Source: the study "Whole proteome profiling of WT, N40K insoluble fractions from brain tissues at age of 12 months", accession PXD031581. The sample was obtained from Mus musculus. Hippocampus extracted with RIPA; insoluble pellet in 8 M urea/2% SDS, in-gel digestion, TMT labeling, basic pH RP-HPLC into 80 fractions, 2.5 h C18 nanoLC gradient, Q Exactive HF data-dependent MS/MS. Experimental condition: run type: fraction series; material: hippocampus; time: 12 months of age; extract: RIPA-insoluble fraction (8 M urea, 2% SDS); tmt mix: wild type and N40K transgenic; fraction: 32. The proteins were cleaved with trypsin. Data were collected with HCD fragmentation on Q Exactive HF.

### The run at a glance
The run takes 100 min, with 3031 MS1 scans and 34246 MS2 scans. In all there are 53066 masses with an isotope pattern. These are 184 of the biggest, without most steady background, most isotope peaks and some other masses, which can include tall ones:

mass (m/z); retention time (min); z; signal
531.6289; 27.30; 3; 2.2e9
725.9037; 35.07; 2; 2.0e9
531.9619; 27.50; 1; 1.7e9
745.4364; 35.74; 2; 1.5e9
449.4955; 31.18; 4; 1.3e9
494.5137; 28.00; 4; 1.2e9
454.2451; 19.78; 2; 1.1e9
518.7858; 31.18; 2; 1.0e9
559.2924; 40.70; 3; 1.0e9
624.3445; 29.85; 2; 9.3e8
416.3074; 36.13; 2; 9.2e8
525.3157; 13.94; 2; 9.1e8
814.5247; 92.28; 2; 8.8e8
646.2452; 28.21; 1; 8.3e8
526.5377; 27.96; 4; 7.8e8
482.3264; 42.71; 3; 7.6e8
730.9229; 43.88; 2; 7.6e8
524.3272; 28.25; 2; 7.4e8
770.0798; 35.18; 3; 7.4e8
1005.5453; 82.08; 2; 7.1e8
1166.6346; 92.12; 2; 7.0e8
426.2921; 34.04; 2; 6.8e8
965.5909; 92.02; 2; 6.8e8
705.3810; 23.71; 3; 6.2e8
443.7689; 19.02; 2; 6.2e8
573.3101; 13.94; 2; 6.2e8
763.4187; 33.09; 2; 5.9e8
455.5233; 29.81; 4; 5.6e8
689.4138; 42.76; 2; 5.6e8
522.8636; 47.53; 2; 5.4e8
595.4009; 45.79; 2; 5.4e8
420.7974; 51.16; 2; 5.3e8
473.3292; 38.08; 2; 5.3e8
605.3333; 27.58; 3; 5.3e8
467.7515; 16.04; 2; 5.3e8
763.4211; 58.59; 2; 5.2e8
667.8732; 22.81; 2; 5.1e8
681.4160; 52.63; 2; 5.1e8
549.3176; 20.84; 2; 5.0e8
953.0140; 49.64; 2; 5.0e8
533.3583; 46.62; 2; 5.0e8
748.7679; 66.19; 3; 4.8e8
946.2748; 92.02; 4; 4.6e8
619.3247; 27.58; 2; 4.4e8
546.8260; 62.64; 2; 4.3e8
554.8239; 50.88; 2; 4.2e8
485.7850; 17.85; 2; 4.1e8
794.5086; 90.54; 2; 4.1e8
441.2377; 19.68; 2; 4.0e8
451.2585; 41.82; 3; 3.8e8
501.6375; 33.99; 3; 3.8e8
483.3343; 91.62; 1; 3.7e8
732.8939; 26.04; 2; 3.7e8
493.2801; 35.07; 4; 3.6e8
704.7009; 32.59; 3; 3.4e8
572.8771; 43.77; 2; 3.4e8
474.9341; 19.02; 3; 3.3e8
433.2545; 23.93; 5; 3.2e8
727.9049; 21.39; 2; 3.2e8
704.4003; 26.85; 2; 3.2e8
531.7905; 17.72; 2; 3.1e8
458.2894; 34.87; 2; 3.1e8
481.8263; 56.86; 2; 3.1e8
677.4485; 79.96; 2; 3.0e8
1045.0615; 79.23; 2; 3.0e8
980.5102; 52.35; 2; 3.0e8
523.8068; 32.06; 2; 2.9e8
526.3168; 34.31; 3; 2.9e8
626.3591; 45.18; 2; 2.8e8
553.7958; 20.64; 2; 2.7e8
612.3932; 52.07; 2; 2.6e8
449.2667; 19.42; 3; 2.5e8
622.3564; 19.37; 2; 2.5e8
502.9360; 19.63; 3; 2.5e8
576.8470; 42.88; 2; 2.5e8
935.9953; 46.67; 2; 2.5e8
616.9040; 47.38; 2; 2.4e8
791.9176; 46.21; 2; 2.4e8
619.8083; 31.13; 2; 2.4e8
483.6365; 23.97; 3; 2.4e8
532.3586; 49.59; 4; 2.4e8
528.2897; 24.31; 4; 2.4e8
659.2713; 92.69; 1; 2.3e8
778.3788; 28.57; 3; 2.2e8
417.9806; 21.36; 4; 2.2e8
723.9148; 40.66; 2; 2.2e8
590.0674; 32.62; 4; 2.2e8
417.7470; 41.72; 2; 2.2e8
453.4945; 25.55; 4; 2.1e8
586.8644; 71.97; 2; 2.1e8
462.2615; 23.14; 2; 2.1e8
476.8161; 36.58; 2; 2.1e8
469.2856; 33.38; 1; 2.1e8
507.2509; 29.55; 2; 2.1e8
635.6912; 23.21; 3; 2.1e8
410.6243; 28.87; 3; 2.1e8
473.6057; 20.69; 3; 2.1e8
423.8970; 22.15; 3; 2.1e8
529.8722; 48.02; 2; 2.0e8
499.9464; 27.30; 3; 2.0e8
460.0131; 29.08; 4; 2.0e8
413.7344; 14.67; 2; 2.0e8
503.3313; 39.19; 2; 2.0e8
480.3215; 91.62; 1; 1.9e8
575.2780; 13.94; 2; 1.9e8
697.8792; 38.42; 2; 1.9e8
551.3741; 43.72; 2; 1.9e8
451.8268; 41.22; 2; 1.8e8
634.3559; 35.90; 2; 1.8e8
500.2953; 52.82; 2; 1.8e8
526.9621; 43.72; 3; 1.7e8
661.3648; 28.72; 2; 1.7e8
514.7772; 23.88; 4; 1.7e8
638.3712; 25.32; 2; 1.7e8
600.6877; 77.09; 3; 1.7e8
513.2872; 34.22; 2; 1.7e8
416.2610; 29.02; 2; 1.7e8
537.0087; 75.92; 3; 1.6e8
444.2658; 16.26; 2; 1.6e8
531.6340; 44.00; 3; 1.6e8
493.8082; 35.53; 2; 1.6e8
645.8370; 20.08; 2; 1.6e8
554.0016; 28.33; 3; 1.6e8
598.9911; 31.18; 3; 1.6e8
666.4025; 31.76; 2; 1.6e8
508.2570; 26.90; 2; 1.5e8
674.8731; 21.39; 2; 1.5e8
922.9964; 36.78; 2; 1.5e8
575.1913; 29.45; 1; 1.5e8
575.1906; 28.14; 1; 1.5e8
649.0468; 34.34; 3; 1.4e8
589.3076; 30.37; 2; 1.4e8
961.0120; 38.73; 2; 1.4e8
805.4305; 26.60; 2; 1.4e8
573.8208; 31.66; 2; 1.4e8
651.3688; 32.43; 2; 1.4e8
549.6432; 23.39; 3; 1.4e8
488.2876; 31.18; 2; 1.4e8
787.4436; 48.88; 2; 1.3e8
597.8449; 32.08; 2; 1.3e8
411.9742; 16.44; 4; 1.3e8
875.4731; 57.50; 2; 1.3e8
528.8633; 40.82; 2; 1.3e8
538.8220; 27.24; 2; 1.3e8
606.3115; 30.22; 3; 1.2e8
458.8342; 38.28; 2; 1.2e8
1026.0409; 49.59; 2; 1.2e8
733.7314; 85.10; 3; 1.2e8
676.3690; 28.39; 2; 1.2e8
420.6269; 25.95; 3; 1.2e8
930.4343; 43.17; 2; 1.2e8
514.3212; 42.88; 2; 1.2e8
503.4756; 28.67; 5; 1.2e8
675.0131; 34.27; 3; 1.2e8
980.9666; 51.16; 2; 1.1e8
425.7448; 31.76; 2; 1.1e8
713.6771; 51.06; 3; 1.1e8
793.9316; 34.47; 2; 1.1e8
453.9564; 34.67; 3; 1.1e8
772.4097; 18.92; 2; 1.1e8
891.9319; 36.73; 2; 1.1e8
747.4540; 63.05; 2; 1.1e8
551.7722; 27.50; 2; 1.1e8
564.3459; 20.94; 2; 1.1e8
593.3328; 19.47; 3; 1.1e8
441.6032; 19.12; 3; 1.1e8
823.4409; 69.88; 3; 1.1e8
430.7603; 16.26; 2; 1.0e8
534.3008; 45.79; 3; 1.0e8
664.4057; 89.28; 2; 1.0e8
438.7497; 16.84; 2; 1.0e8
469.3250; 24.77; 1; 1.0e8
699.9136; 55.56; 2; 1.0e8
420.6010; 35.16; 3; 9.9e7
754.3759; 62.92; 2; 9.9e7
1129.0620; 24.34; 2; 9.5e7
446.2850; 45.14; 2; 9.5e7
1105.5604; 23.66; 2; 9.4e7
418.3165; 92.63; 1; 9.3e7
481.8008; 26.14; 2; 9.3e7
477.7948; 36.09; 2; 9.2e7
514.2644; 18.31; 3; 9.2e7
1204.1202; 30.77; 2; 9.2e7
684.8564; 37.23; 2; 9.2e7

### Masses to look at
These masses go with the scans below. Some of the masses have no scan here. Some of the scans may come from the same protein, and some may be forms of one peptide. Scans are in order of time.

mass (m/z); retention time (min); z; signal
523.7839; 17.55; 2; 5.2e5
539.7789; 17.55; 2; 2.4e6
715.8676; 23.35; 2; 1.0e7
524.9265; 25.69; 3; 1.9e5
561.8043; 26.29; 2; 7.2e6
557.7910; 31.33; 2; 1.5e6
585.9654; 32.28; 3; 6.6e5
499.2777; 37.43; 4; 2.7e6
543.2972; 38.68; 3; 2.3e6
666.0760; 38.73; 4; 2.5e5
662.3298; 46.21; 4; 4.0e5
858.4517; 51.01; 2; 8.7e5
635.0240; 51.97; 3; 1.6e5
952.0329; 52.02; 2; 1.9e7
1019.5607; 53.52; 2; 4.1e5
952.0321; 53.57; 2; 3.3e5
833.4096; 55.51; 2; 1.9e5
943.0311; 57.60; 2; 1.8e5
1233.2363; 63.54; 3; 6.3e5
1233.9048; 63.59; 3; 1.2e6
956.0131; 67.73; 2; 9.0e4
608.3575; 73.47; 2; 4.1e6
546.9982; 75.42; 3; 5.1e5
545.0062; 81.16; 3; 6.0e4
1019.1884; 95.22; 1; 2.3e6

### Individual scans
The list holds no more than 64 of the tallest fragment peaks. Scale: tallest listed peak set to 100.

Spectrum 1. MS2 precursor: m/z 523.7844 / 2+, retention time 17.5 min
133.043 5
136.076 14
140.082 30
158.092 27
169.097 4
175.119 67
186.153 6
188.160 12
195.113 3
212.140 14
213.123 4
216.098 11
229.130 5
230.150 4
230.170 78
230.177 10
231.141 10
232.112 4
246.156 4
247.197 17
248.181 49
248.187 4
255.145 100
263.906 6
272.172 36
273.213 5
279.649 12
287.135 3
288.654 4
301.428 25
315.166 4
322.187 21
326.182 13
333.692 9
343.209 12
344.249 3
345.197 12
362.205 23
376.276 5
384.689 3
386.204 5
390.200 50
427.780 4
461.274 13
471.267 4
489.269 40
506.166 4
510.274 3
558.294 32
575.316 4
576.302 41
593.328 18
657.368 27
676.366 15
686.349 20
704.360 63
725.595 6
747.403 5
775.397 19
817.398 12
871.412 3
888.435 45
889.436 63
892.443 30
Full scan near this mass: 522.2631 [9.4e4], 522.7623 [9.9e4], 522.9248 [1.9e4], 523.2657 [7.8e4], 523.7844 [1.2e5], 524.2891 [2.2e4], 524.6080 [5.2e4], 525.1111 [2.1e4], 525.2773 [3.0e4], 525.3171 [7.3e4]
Peak annotations:
133.04  Imm-C(cam)
158.09  y1-NH3+
169.10  AP internal
175.12  y1+
216.10  SQ internal
230.17  intact tag
255.15  y2-NH3+
272.17  y2+
287.14  SQA internal
315.17  VSQ internal
326.18  y3-NH3+
343.21  y3+
362.21  a1+
386.20  VSQA internal
390.20  b1+
461.27  a2+
471.27  y4+
489.27  b2+
558.29  y5+
576.30  b3+
657.37  y6+
676.37  a4+
686.35  b4-H2O+
704.36  b4+
747.40  a5+
775.40  b5+
First choice: [TMT6plex]-C[Carbamidomethyl]VSQAPR, 99%
Protein: Receptor-type tyrosine-protein phosphatase U (Ptpru, B1AUH1)

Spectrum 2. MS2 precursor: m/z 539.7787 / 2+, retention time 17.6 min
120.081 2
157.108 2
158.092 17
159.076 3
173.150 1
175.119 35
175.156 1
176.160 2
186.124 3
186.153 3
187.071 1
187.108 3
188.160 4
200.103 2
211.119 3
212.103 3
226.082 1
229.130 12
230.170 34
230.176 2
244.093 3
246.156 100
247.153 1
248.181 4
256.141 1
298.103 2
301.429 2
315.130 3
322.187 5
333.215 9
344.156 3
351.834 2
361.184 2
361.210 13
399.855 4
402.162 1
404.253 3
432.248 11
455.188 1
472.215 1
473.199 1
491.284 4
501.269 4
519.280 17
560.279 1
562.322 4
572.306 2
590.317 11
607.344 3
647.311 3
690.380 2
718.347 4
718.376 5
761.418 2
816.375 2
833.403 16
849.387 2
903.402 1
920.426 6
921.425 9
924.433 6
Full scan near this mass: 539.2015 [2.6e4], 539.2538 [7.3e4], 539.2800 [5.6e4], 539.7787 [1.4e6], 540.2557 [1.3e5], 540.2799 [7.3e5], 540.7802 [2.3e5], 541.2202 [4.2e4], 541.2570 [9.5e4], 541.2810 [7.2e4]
Peak annotations:
157.11  y1-H2O+
158.09  y1-NH3+
159.08  AS internal
175.12  y1+
187.07  DA internal
200.10  AQ internal
229.13  y2-NH3+
230.17  intact tag
244.09  QD internal
246.16  y2+
315.13  AQD internal
333.22  a1+
344.16  y3-NH3+
361.18  y3+
361.21  b1+
402.16  SAQD internal
404.25  a2+
432.25  b2+
472.22  y4-NH3+
491.28  a3+
501.27  b3-H2O+
519.28  b3+
560.28  y5+
562.32  a4+
572.31  b4-H2O+
590.32  b4+
647.31  y6+
690.38  a5+
718.35  y7+
718.38  b5+
816.38  b6-NH3+
833.40  b6+
First choice: [TMT6plex]-MASAQDAR, 99%
Protein: Ras-related protein Rab-3C (Rab3c, P62823)

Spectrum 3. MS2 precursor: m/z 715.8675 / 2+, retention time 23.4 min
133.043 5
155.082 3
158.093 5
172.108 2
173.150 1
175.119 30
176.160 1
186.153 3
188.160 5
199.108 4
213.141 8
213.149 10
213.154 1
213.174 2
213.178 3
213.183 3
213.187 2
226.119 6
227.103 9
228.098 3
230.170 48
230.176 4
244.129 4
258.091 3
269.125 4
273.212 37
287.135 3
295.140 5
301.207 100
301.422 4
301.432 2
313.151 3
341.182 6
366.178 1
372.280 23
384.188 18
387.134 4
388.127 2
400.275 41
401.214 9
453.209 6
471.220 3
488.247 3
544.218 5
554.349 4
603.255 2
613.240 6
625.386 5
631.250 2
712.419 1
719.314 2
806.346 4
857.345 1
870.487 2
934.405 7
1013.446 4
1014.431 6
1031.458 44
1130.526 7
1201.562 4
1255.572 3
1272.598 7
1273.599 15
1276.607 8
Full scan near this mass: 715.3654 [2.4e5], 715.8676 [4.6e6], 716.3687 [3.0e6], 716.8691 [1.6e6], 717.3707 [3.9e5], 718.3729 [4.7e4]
Peak annotations:
133.04  Imm-C(cam)
155.08  PG internal
158.09  y1-NH3+
175.12  y1+
199.11  PE-CO internal
226.12  PGA internal
227.10  PE internal
230.17  intact tag
258.09  C[Carbamidomethyl]P internal
273.21  a1+
287.14  y2-NH3+
301.21  b1+
313.15  PGAS internal
372.28  a2+
384.19  y3-NH3+
387.13  C[Carbamidomethyl]PE internal
400.28  b2+
401.21  y3+
471.22  PGASGT internal
544.22  y4-NH3+
554.35  b4+
625.39  b5+
712.42  b6+
719.31  y6+
806.35  y7+
870.49  b8+
934.41  y9+
1013.45  y10-H2O+
1014.43  y10-NH3+
1031.46  y10+
1130.53  y11+
First choice: [TMT6plex]-AVPGASGTC[Carbamidomethyl]PER, 99%
Protein: Agrin (Agrn, M0QWP1)

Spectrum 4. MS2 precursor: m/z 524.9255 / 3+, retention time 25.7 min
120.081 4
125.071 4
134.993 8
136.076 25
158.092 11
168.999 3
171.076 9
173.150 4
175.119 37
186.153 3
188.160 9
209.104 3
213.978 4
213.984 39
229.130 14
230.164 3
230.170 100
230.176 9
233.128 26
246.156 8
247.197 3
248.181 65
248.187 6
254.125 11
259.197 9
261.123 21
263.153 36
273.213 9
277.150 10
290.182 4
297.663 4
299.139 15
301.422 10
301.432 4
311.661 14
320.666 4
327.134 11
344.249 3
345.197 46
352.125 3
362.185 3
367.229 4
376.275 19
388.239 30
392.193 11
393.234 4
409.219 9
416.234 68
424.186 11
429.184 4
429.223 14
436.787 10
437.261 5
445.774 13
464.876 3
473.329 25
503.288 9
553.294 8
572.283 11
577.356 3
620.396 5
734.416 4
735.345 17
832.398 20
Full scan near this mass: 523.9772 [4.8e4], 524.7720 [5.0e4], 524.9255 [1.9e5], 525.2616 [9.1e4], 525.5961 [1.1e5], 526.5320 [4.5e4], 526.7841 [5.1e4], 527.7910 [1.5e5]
Peak annotations:
136.08  Imm-Y
158.09  y1-NH3+
175.12  y1+
229.13  y2-NH3+
230.17  intact tag
246.16  y2+
277.15  b3++
311.66  b4-H2O++
320.67  b4++
345.20  b1+
362.19  b5-H2O++
388.24  a2+
392.19  y3-NH3+
409.22  y3+
416.23  b2+
424.19  PYY internal
553.29  b3+
572.28  y4+
735.35  y5+
832.40  y6+
First choice: [TMT6plex]-DAHSTPYYYAR, 99%
Protein: Gamma-tubulin complex component 3 (Tubgcp3, P58854)

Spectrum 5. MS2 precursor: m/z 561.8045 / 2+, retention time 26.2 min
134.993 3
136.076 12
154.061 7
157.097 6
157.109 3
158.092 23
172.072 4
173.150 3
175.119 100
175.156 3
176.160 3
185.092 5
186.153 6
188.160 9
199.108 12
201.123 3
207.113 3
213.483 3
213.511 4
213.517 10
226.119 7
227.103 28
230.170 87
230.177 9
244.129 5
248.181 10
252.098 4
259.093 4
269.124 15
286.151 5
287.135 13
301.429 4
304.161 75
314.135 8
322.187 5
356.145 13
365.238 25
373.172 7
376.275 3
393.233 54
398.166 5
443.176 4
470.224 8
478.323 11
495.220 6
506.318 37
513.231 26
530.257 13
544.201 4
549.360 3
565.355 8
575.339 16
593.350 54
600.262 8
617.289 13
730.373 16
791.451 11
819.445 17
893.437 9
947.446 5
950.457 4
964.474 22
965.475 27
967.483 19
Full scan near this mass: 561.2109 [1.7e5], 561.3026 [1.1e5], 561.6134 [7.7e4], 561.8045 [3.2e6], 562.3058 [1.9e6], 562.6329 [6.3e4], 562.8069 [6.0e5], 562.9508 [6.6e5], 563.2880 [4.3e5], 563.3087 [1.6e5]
Peak annotations:
136.08  Imm-Y
157.10  SP-CO internal
157.11  y1-H2O+
158.09  y1-NH3+
175.12  y1+
185.09  SP internal
199.11  PE-CO internal
201.12  IS internal
227.10  PE internal
230.17  intact tag
259.09  EE internal
286.15  y2-H2O+
287.14  y2-NH3+
304.16  y2+
314.14  SPE internal
356.15  PEE internal
365.24  a1+
393.23  b1+
443.18  SPEE internal
478.32  a2+
506.32  b2+
513.23  y4-NH3+
530.26  y4+
565.36  a3+
575.34  b3-H2O+
593.35  b3+
600.26  y5-NH3+
617.29  y5+
730.37  y6+
791.45  a5+
819.45  b5+
First choice: [TMT6plex]-YISPEER, 99%
Protein: FERM and PDZ domain-containing protein 4 (Frmpd4, A2AFR3)

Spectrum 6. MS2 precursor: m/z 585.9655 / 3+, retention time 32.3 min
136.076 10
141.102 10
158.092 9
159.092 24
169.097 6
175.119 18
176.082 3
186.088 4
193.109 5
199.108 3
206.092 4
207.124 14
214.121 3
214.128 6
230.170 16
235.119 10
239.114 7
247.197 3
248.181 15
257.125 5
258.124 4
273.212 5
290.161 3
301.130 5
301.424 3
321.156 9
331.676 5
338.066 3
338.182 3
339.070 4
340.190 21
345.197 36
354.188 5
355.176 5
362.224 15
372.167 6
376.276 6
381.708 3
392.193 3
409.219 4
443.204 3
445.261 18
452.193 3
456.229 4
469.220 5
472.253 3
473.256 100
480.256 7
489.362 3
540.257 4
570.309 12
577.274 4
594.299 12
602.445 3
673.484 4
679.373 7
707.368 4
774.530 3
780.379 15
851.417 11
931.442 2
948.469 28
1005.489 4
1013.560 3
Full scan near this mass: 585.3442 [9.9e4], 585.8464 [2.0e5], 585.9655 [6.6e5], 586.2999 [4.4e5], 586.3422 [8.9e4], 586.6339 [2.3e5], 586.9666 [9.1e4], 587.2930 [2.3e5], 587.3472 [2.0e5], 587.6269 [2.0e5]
Peak annotations:
136.08  Imm-Y
141.10  PA-CO internal
158.09  y1-NH3+
159.09  Imm-W
169.10  PA internal
175.12  y1+
186.09  NA internal
199.11  TP internal
207.12  PH-CO internal
230.17  intact tag
235.12  PH internal
239.11  HT internal
257.13  NAA internal
258.12  AW internal
301.13  WN internal
321.16  y2-NH3+
338.18  y2+
345.20  b1+
354.19  b4++
355.18  PAW internal
372.17  AWN internal
392.19  y3-NH3+
409.22  y3+
443.20  AWNA internal
445.26  a2+
456.23  b2-NH3+
469.22  PAWN internal
473.26  b2+
480.26  y4+
540.26  PAWNA internal
570.31  b3+
577.27  y5-NH3+
594.30  y5+
679.37  a4+
707.37  b4+
780.38  y6+
851.42  y7+
931.44  y8-NH3+
948.47  y8+
First choice: [TMT6plex]-DQPHTPAWNAAYR, 99%
Protein: Cadherin-2 (Cdh2, P15116)

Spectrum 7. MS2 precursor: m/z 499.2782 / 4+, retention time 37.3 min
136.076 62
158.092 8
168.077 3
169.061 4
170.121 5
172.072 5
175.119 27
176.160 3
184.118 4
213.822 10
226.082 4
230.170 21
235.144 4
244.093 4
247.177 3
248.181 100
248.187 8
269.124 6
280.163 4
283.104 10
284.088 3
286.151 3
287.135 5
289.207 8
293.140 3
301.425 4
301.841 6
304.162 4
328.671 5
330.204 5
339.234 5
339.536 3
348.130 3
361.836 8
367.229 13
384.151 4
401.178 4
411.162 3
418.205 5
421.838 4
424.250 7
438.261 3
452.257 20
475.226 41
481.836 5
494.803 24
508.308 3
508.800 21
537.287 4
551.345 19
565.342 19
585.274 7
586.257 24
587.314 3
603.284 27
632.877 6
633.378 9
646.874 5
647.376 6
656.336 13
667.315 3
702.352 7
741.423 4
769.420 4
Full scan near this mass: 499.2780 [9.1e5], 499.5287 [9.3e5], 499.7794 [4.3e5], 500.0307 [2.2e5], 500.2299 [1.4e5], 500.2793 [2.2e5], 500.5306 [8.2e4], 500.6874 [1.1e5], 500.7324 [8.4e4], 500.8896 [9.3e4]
Peak annotations: nothing assigned
First choice: unknown

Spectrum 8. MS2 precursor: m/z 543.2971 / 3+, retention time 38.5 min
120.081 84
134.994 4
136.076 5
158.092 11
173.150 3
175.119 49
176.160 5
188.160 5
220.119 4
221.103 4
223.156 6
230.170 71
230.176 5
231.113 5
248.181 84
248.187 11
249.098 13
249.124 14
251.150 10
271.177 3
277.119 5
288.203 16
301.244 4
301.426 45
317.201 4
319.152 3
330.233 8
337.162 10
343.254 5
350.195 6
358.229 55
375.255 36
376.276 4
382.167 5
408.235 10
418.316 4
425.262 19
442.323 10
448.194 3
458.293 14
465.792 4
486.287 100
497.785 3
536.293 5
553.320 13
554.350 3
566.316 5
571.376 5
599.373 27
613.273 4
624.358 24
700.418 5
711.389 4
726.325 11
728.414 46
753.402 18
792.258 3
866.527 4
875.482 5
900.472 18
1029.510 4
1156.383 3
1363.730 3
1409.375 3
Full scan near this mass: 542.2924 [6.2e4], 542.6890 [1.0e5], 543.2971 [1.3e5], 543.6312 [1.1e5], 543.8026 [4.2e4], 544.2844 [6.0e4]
Peak annotations:
120.08  Imm-F
158.09  y1-NH3+
175.12  y1+
223.16  HI-CO internal
230.17  intact tag
249.12  EF-CO internal
251.15  HI internal
271.18  y2-NH3+
277.12  EF internal
288.20  y2+
330.23  a1+
337.16  AQH internal
358.23  b1+
408.24  y3-NH3+
425.26  y3+
458.29  a2+
486.29  b2+
536.29  y4-NH3+
553.32  y4+
571.38  a3+
599.37  b3+
624.36  y5+
700.42  a4+
711.39  b4-NH3+
728.41  b4+
753.40  y6+
875.48  b5+
900.47  y7+
1029.51  y8+
First choice: [TMT6plex]-QQLEFEAQHIR, 99%
Protein: Adenomatous polyposis coli protein 2 (Apc2, Q9Z1K7)

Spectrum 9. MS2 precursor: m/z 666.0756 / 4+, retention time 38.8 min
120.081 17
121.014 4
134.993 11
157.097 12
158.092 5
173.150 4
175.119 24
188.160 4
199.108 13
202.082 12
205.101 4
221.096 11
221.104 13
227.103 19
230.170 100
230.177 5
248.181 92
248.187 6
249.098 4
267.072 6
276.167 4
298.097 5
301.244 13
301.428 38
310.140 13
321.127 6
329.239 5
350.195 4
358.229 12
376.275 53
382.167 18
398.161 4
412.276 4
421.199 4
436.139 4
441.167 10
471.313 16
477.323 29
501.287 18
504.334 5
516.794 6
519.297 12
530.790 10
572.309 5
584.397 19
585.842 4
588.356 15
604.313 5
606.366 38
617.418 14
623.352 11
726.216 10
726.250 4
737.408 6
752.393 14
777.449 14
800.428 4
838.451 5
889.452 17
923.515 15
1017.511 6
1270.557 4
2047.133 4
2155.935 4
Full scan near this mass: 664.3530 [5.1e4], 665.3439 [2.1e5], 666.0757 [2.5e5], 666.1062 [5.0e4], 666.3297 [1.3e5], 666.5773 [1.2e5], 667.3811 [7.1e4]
Peak annotations:
230.17  intact tag
358.23  b1+
376.28  y1+
471.31  b2+
477.32  y2+
530.79  b7++
584.40  b3+
588.36  y3-H2O+
604.31  b8++
606.37  y3+
737.41  y4+
838.45  y5+
923.52  b6+
First choice: [TMT6plex]-QILHSDHM[Oxidation]EMEPETMETK[TMT6plex] with an M+1 precursor, 85%; or [TMT6plex]-QILHSDHMEM[Oxidation]EPETMETK[TMT6plex] with an M+1 precursor, 10%
Localization is not certain.
Protein: FERM and PDZ domain-containing protein 4 (Frmpd4, A2AFR3)

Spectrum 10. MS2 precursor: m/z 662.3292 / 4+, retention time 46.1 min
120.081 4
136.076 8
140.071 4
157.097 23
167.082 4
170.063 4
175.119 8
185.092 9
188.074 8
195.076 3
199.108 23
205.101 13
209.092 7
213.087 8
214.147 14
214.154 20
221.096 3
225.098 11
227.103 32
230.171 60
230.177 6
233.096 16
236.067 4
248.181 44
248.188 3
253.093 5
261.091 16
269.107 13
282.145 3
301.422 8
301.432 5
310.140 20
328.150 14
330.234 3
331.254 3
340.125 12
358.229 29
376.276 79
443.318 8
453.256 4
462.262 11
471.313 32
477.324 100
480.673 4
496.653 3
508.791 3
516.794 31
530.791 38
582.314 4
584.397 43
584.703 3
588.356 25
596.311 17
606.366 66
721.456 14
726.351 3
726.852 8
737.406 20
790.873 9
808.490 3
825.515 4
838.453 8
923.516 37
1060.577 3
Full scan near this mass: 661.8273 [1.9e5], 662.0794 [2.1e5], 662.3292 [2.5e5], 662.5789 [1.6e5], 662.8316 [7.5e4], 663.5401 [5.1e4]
Peak annotations:
199.11  EP-CO internal
205.10  TM-CO internal
209.09  EP-H2O internal
225.10  HS internal
227.10  EP internal
230.17  intact tag
233.10  TM internal
253.09  DH internal
261.09  ME internal
269.11  HM internal
310.14  PET-H2O internal
328.15  PET internal
330.23  a1+
340.13  HSD internal
358.23  b1+
376.28  y1+
443.32  a2+
453.26  b6-H2O++
462.26  b6++
471.31  b2+
477.32  y2+
530.79  b7++
584.40  b3+
588.36  y3-H2O+
596.31  b8++
606.37  y3+
721.46  b4+
726.35  b10++
726.85  b10++ iso1
737.41  y4+
790.87  b11++
808.49  b5+
838.45  y5+
923.52  b6+
1060.58  b7+
First choice: [TMT6plex]-QILHSDHMEMEPETMETK[TMT6plex] with an M+2 precursor, 99%
Protein: FERM and PDZ domain-containing protein 4 (Frmpd4, A2AFR3)

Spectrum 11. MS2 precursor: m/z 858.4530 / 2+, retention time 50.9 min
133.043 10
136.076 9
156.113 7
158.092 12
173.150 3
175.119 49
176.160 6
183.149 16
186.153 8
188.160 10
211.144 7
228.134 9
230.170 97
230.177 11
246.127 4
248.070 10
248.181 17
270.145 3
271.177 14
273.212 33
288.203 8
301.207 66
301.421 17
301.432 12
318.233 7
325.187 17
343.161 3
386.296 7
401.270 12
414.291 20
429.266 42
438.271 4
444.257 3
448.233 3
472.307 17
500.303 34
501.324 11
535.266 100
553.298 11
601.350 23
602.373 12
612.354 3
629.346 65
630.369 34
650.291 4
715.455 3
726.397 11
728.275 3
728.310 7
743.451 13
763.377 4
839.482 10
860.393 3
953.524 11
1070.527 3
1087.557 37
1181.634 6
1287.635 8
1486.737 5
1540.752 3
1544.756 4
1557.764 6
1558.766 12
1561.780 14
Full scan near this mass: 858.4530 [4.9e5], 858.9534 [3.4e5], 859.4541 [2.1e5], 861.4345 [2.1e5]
Peak annotations:
133.04  Imm-C(cam)
158.09  y1-NH3+
175.12  y1+
183.15  PI-CO internal
211.14  PI internal
228.13  IN internal
230.17  intact tag
248.07  SC[Carbamidomethyl] internal
271.18  y2-NH3+
273.21  a1+
288.20  y2+
301.21  b1+
325.19  PIN internal
343.16  NLD internal
401.27  a2+
429.27  b2+
438.27  PINL internal
448.23  y3+
472.31  a3+
500.30  b3+
535.27  y4+
553.30  PINLD internal
601.35  a4+
629.35  b4+
650.29  y5+
726.40  b5+
763.38  y6+
839.48  b6+
860.39  y7-NH3+
953.52  b7+
1070.53  y9-NH3+
1087.56  y9+
1181.63  b9+
1287.64  y11+
First choice: [TMT6plex]-AQAEPINLDSC[Carbamidomethyl]LR, 99%
Protein: Ubiquitin carboxyl-terminal hydrolase 32 (Usp32, F8VPZ3)

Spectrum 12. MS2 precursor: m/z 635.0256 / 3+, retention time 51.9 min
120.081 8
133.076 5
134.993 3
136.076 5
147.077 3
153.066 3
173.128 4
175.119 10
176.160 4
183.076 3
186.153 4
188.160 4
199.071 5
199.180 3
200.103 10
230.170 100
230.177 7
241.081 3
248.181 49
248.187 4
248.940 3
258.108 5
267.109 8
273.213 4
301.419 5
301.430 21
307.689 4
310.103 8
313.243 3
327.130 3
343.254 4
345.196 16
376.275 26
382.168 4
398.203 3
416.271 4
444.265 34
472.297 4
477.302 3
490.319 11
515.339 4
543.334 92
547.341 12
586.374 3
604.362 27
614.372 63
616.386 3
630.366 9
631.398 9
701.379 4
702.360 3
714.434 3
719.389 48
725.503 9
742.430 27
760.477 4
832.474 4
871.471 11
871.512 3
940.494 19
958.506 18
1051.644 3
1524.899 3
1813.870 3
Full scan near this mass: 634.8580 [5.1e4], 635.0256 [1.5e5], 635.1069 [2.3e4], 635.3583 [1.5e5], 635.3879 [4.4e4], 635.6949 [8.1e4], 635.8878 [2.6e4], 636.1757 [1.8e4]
Peak annotations:
200.10  AQ internal
230.17  intact tag
258.11  QE internal
345.20  b1+
376.28  y1+
416.27  a2+
444.27  b2+
490.32  y2+
515.34  a3+
543.33  b3+
547.34  y3+
586.37  a4+
604.36  y4+
614.37  b4+
701.38  y5-H2O+
702.36  y5-NH3+
714.43  a5+
719.39  y5+
742.43  b5+
832.47  y6+
871.47  b6+
940.49  b7-H2O+
958.51  b7+
First choice: [TMT6plex]-DVVAQESLLDGGNK[TMT6plex], 99%
Protein: Agrin (Agrn, M0QWP1)

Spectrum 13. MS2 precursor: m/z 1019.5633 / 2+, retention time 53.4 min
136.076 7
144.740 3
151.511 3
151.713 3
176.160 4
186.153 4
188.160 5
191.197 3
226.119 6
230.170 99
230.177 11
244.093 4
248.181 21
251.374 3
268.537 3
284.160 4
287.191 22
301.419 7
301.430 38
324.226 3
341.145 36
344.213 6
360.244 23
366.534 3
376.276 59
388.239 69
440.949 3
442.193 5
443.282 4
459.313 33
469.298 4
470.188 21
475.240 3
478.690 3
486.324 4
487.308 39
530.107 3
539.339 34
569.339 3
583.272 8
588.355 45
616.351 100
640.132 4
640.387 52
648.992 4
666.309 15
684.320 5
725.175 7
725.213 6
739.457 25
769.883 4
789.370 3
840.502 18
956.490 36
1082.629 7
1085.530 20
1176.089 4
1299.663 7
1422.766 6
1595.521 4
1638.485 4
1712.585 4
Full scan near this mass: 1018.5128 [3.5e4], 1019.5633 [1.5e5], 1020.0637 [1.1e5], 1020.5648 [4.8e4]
Peak annotations:
136.08  Imm-Y
226.12  PQ internal
230.17  intact tag
244.09  QD internal
287.19  b1+
341.15  PQD internal
360.24  a2+
376.28  y1+
388.24  b2+
459.31  a3+
469.30  b3-H2O+
470.19  EPQD internal
487.31  b3+
539.34  y2+
583.27  PQDEI internal
588.36  a4+
616.35  b4+
640.39  y3+
684.32  PQDEIT internal
739.46  y4+
840.50  y5+
956.49  b7+
1082.63  y7+
1085.53  b8+
1299.66  b10+
1422.77  y10+
First choice: [TMT6plex]-GTVEPQDEITVTYK[TMT6plex], 99%
Protein: Calcium uniporter regulatory subunit MCUb, mitochondrial (Mcub, Q810S1)

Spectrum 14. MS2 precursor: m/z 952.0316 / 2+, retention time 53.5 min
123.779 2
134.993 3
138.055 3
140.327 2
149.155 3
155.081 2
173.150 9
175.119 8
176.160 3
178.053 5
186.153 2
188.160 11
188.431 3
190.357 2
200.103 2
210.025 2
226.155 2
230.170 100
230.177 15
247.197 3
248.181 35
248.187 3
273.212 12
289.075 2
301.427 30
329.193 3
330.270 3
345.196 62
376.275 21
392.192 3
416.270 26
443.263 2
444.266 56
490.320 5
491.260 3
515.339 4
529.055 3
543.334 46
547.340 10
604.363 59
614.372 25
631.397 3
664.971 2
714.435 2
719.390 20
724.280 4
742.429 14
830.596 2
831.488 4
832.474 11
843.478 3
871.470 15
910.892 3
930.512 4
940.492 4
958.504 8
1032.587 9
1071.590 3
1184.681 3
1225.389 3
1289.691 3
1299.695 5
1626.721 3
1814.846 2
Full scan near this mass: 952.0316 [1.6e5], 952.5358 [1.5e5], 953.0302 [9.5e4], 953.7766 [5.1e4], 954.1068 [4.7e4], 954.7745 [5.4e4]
Same neutral mass as scan 12, at another charge, but 2 min later. Recurring here: that scan's b6+, b7+, y1+, y2+, y3+, y4+, y5+ and y6+.
Peak annotations:
200.10  AQ internal
230.17  intact tag
345.20  b1+
376.28  y1+
416.27  a2+
444.27  b2+
490.32  y2+
515.34  a3+
543.33  b3+
547.34  y3+
604.36  y4+
614.37  b4+
714.44  a5+
719.39  y5+
742.43  b5+
832.47  y6+
843.48  a6+
871.47  b6+
930.51  a7+
940.49  b7-H2O+
958.50  b7+
1032.59  y8+
1071.59  b8+
1184.68  b9+
1289.69  y10+
1299.70  b10+
First choice: [TMT6plex]-DVVAQESLLDGGNK[TMT6plex], 99%
Protein: Agrin (Agrn, M0QWP1)

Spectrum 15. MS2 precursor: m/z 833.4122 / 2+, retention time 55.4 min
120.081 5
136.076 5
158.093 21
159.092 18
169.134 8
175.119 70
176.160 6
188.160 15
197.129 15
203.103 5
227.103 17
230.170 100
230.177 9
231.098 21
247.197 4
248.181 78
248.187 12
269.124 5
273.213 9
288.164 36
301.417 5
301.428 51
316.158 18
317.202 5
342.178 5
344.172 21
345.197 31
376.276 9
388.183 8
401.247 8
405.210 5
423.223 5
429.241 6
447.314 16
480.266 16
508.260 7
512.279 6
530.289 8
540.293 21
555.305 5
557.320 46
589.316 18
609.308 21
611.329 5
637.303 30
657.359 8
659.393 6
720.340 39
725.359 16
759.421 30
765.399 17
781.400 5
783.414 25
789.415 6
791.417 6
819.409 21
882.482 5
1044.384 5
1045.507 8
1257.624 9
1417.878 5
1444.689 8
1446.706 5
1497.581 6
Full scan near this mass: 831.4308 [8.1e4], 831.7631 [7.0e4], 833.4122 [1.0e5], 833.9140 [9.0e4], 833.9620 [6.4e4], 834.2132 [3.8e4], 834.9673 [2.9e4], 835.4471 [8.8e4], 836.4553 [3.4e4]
Peak annotations:
136.08  Imm-Y
158.09  y1-NH3+
159.09  Imm-W
175.12  y1+
230.17  intact tag
317.20  a1+
344.17  y2-NH3+
345.20  b1+
423.22  VPEP internal
480.27  a2+
508.26  b2+
540.29  y4-NH3+
557.32  y4+
609.31  a3+
637.30  b3+
720.34  b4-CH4SO+
765.40  y6-H2O+
783.41  y6+
819.41  b5-CH4SO+
882.48  y7+
1045.51  b7-CH4SO+
1257.62  y10-CH4SO+
First choice: [TMT6plex]-DYEM[Oxidation]VPEPVWR, 99%
Protein: Ubiquitin carboxyl-terminal hydrolase 32 (Usp32, F8VPZ3)

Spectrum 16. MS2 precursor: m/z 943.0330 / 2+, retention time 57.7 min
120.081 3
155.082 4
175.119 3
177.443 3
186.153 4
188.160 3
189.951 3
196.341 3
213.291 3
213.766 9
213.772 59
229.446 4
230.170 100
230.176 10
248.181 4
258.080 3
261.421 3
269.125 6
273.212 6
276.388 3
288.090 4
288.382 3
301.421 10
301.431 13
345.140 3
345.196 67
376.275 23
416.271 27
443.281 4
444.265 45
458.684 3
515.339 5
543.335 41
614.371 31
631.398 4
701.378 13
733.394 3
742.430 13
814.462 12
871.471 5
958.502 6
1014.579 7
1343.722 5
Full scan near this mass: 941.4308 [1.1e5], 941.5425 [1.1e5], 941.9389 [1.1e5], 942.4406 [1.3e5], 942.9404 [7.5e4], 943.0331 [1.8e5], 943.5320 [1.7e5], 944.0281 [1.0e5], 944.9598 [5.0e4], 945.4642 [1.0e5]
Compared with scan 14, this peptide measures about 18.00 Da lighter. Recurring here: that scan's b1+, b2+, b3+, b4+, b5+, b6+, b7+ and y1+. Moved by the same mass: scan 14's y5+ to 701.38, y6+ to 814.46, y8+ to 1014.58.
Peak annotations:
230.17  intact tag
345.14  QES internal
345.20  b1+
376.28  y1+
416.27  a2+
444.27  b2+
515.34  a3+
543.34  b3+
614.37  b4+
701.38  y5+
742.43  b5+
814.46  y6+
871.47  b6+
958.50  b7+
1014.58  y8+
First choice: [TMT6plex]-DVVAQESLLD[Dehydrated]GGNK[TMT6plex], 85%; or none of these, 15%
Protein: Agrin (Agrn, M0QWP1)

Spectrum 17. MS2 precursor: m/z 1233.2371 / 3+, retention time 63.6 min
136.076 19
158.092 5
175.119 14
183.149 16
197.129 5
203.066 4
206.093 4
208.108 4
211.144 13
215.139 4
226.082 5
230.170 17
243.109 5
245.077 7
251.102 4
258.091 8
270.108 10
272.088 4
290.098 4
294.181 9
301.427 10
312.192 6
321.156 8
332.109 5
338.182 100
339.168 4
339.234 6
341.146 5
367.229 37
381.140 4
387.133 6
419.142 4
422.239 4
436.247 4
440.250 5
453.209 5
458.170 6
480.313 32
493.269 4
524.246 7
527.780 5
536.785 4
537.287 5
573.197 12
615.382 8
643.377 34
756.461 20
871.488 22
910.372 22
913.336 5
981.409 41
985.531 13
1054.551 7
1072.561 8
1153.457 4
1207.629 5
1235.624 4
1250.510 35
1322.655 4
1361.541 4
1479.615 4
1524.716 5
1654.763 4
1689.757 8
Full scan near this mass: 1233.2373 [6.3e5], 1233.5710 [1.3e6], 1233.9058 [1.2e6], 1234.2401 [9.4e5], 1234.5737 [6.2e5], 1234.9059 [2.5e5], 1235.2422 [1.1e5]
Peak annotations:
136.08  Imm-Y
158.09  y1-NH3+
175.12  y1+
183.15  PL-CO internal
197.13  LT-H2O internal
203.07  SD internal
211.14  PL internal
215.14  LT internal
230.17  intact tag
243.11  NQ internal
245.08  DE internal
251.10  SY internal
258.09  PC[Carbamidomethyl] internal
270.11  PGD internal
272.09  SSD-H2O internal
290.10  SSD internal
294.18  PLT-H2O internal
312.19  PLT internal
321.16  y2-NH3+
332.11  SDE internal
338.18  y2+
339.23  a1+
341.15  PGDA internal
367.23  b1+
387.13  PC[Carbamidomethyl]E internal
419.14  SSDE internal
436.25  b5++
440.25  QPLT internal
453.21  y3+
458.17  APC[Carbamidomethyl]E internal
480.31  b2+
493.27  b6++
524.25  y4+
527.78  b7-H2O++
536.79  b7++
537.29  b7++ iso1
573.20  PC[Carbamidomethyl]EAD internal
615.38  a3+
643.38  b3+
756.46  b4+
871.49  b5+
910.37  y7+
981.41  y8+
985.53  b6+
1054.55  b7-H2O+
1072.56  b7+
1153.46  y10+
1207.63  a8+
1235.62  b8+
1250.51  y11+
1322.66  b9+
1361.54  y12-NH3+
1479.62  y13+
1524.72  b11+
1689.76  y15+
First choice: [TMT6plex]-HLYIDNSYSSDELNQPLTQPGDAPC[Carbamidomethyl]EADYR, 99%
Protein: FERM and PDZ domain-containing protein 4 (Frmpd4, A2AFR3)

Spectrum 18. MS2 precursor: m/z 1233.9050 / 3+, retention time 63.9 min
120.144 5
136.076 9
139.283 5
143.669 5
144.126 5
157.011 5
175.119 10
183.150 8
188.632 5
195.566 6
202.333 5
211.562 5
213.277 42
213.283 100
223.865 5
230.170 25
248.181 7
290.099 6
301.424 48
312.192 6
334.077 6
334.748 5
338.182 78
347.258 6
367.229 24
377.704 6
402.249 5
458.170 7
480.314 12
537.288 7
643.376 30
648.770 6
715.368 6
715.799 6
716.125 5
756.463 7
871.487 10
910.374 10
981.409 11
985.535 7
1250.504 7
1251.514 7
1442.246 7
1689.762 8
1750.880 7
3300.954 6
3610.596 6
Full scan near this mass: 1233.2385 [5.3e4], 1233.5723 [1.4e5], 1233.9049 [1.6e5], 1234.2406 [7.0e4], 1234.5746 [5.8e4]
Peak annotations:
136.08  Imm-Y
175.12  y1+
230.17  intact tag
290.10  SSD internal
312.19  PLT internal
338.18  y2+
367.23  b1+
458.17  APC[Carbamidomethyl]E internal
480.31  b2+
643.38  b3+
756.46  b4+
871.49  b5+
910.37  y7+
981.41  y8+
985.54  b6+
1250.50  y11+
1251.51  y11+ iso1
1689.76  y15+
First choice: [TMT6plex]-HLYIDNSYSSDELNQPLTQPGDAPC[Carbamidomethyl]EADYR with an M+2 precursor, 75%; or [TMT6plex]-HLYIDNSYSSDELN[Deamidated]QPLTQPGDAPC[Carbamidomethyl]EADYR with an M+1 precursor, 10%; or none of these, 15%
Either deamidation, or the instrument picked a heavier isotope.
Protein: FERM and PDZ domain-containing protein 4 (Frmpd4, A2AFR3)

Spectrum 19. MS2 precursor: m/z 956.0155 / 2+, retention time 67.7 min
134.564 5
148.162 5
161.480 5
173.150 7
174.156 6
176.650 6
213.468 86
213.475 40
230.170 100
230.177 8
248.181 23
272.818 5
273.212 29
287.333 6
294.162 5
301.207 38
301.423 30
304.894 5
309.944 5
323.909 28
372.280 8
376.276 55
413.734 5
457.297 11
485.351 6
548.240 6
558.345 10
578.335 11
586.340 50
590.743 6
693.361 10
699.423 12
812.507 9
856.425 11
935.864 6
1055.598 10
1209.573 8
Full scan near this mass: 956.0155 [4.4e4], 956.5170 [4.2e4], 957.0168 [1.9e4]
Peak annotations:
230.17  intact tag
273.21  a1+
301.21  b1+
372.28  a2+
376.28  y1+
457.30  b3+
558.35  a4+
578.34  y3+
586.34  b4+
693.36  y4+
699.42  b5+
812.51  b6+
856.43  y5+
1055.60  b8+
First choice: [TMT6plex]-AVGEIIQDYDSDK[TMT6plex], 99%
Protein: Copine-9 (Cpne9, Q1RLL3)

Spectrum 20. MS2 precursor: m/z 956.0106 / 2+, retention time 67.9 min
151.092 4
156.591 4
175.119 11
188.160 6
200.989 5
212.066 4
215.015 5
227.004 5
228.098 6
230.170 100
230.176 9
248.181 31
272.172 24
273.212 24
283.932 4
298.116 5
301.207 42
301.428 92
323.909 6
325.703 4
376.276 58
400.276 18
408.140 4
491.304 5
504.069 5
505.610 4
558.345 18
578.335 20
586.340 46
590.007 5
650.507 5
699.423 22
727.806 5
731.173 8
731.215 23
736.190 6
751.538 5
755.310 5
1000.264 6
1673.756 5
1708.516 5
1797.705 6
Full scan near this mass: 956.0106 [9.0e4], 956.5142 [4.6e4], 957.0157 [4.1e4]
The same precursor as scan 19 and at about the same time. Shared peaks include scan 19's b1+, b4+, b5+, y1+ and y3+.
Peak annotations:
230.17  intact tag
273.21  a1+
301.21  b1+
376.28  y1+
400.28  b2+
491.30  y2+
558.35  a4+
578.34  y3+
586.34  b4+
699.42  b5+
First choice: [TMT6plex]-AVGEIIQDYDSDK[TMT6plex], 99%
Protein: Copine-9 (Cpne9, Q1RLL3)

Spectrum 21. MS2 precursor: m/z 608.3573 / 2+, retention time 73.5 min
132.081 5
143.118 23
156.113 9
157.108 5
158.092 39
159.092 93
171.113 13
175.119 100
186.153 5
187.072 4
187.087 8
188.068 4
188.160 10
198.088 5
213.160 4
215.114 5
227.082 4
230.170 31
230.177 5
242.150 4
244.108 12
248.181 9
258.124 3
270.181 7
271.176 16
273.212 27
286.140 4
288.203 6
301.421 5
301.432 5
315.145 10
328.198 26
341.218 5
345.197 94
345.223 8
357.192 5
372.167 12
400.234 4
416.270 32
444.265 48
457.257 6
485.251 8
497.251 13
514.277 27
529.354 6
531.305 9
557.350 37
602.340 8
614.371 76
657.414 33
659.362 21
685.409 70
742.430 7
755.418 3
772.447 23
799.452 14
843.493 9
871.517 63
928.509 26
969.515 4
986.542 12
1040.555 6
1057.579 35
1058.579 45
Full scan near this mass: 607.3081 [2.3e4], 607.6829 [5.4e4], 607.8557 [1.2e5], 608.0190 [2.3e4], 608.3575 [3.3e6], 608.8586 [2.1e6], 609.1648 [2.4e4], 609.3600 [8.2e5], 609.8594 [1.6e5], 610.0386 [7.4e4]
Peak annotations:
143.12  LG-CO internal
157.11  y1-H2O+
158.09  y1-NH3+
159.09  Imm-W
171.11  LG internal
175.12  y1+
213.16  VL internal
230.17  intact tag
242.15  LGA internal
244.11  WG internal
258.12  AW internal
270.18  VLG internal
271.18  y2-NH3+
288.20  y2+
315.15  GAW internal
328.20  y3-NH3+
341.22  VLGA internal
345.20  b1+
345.22  y3+
357.19  WGL internal
372.17  GAWG internal
416.27  a2+
444.27  b2+
514.28  y4-NH3+
529.35  a3+
531.31  y4+
557.35  b3+
602.34  y5+
614.37  b4+
657.41  a5+
659.36  y6+
685.41  b5+
755.42  y7-NH3+
772.45  y7+
871.52  y8+
928.51  b7+
First choice: [TMT6plex]-DVLGAWGLR, 99%
Protein: Dendrin (Ddn, Q80TS7)

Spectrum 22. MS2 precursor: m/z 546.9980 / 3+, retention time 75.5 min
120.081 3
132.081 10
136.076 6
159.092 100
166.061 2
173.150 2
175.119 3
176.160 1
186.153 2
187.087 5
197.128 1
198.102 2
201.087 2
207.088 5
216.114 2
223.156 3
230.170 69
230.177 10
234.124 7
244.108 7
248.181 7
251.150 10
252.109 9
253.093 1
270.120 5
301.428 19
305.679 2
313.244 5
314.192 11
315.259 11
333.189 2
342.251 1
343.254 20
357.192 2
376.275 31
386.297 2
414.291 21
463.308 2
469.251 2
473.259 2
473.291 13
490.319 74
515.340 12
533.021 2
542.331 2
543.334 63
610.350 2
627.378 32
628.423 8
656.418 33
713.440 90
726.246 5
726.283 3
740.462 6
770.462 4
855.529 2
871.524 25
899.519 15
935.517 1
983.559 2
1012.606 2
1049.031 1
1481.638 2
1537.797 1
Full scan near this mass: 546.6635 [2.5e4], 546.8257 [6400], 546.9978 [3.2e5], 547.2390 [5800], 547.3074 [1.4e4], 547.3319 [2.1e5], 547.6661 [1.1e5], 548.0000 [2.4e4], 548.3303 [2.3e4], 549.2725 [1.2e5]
Peak annotations:
159.09  Imm-W
201.09  AE internal
216.11  GW-CO internal
223.16  LH-CO internal
230.17  intact tag
244.11  GW internal
251.15  LH internal
252.11  HN internal
305.68  y3-NH3++
314.19  y3++
315.26  a1+
343.25  b1+
357.19  LGW internal
376.28  y1+
386.30  a2+
414.29  b2+
473.29  y2-NH3+
490.32  y2+
515.34  a3+
543.33  b3+
610.35  y3-NH3+
627.38  y3+
628.42  a4+
656.42  b4+
713.44  b5+
740.46  y4+
871.52  a6+
899.52  b6+
983.56  y6+
1012.61  b7+
First choice: [TMT6plex]-LAELGWLHNK[TMT6plex], 99%
Protein: Gamma-tubulin complex component 3 (Tubgcp3, P58854)

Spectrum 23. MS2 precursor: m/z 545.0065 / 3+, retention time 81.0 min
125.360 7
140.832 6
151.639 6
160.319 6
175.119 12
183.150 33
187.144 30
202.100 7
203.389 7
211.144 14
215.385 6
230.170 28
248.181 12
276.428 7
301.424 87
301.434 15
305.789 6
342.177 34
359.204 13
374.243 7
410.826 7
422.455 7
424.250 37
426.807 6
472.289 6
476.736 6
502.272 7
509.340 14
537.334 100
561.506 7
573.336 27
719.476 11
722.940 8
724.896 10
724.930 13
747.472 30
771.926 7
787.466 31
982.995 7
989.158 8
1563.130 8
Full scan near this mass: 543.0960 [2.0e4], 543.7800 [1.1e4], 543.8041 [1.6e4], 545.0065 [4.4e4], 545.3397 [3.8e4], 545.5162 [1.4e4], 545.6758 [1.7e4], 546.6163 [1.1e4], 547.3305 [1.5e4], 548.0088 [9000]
Peak annotations:
175.12  y1+
183.15  LP-CO internal
211.14  LP internal
230.17  intact tag
342.18  y3-NH3+
359.20  y3+
374.24  b5++
424.25  b2+
472.29  y4+
509.34  a3+
537.33  b3+
573.34  y5+
719.48  a5+
747.47  b5+
787.47  y7+
First choice: [TMT6plex]-HGLPLVTLTLPSR, 99%
Protein: Calcium uniporter regulatory subunit MCUb, mitochondrial (Mcub, Q810S1)

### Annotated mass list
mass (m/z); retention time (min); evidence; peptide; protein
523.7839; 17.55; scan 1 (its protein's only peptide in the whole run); [TMT6plex]-C[Carbamidomethyl]VSQAPR; Ptpru (rests on one peptide)
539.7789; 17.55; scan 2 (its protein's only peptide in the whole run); [TMT6plex]-MASAQDAR; Rab3c (rests on one peptide)
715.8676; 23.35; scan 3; [TMT6plex]-AVPGASGTC[Carbamidomethyl]PER; Agrn
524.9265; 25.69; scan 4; [TMT6plex]-DAHSTPYYYAR; Tubgcp3
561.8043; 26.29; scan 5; [TMT6plex]-YISPEER; Frmpd4
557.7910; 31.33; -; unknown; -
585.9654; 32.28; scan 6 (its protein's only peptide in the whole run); [TMT6plex]-DQPHTPAWNAAYR; Cdh2 (rests on one peptide)
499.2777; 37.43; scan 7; unknown; -
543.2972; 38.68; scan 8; [TMT6plex]-QQLEFEAQHIR; Apc2
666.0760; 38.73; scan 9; [TMT6plex]-QILHSDHM[Oxidation]EMEPETMETK[TMT6plex] with an M+1 precursor (site uncertain); Frmpd4
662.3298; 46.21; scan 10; [TMT6plex]-QILHSDHMEMEPETMETK[TMT6plex] with an M+2 precursor; Frmpd4
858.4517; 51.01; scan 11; [TMT6plex]-AQAEPINLDSC[Carbamidomethyl]LR; Usp32
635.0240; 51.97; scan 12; [TMT6plex]-DVVAQESLLDGGNK[TMT6plex]; Agrn
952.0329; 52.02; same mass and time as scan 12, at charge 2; [TMT6plex]-DVVAQESLLDGGNK[TMT6plex]; Agrn
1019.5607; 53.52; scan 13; [TMT6plex]-GTVEPQDEITVTYK[TMT6plex]; Mcub
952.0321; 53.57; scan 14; [TMT6plex]-DVVAQESLLDGGNK[TMT6plex]; Agrn
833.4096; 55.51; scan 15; [TMT6plex]-DYEM[Oxidation]VPEPVWR; Usp32
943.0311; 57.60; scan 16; [TMT6plex]-DVVAQESLLD[Dehydrated]GGNK[TMT6plex]; Agrn
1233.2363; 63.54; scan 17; [TMT6plex]-HLYIDNSYSSDELNQPLTQPGDAPC[Carbamidomethyl]EADYR; Frmpd4
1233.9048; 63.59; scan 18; [TMT6plex]-HLYIDNSYSSDELNQPLTQPGDAPC[Carbamidomethyl]EADYR with an M+2 precursor (uncertain); Frmpd4
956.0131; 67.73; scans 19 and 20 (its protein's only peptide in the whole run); [TMT6plex]-AVGEIIQDYDSDK[TMT6plex]; Cpne9 (rests on one peptide)
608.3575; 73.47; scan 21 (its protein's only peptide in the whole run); [TMT6plex]-DVLGAWGLR; Ddn (rests on one peptide)
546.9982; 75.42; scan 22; [TMT6plex]-LAELGWLHNK[TMT6plex]; Tubgcp3
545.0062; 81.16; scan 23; [TMT6plex]-HGLPLVTLTLPSR; Mcub
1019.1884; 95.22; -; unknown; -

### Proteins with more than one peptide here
- Scans 3, 12, 14 and 16: 2 peptides of Agrin (Agrn, M0QWP1). These scans cover residues 25-36 and 80-93 of its 2034 residues.
- Scans 4 and 22: 2 peptides of Gamma-tubulin complex component 3 (Tubgcp3, P58854). These scans cover residues 125-135 and 292-301 of its 905 residues.
- Scans 5, 9, 10, 17 and 18: 3 peptides of FERM and PDZ domain-containing protein 4 (Frmpd4, A2AFR3). These scans cover residues 594-623, 986-1003 and 1256-1262 of its 1320 residues.
- Scans 11 and 15: 2 peptides of Ubiquitin carboxyl-terminal hydrolase 32 (Usp32, F8VPZ3). These scans cover residues 558-568 and 1228-1240 of its 1604 residues.
- Scans 13 and 23: 2 peptides of Calcium uniporter regulatory subunit MCUb, mitochondrial (Mcub, Q810S1). These scans cover residues 61-87 of its 345 residues.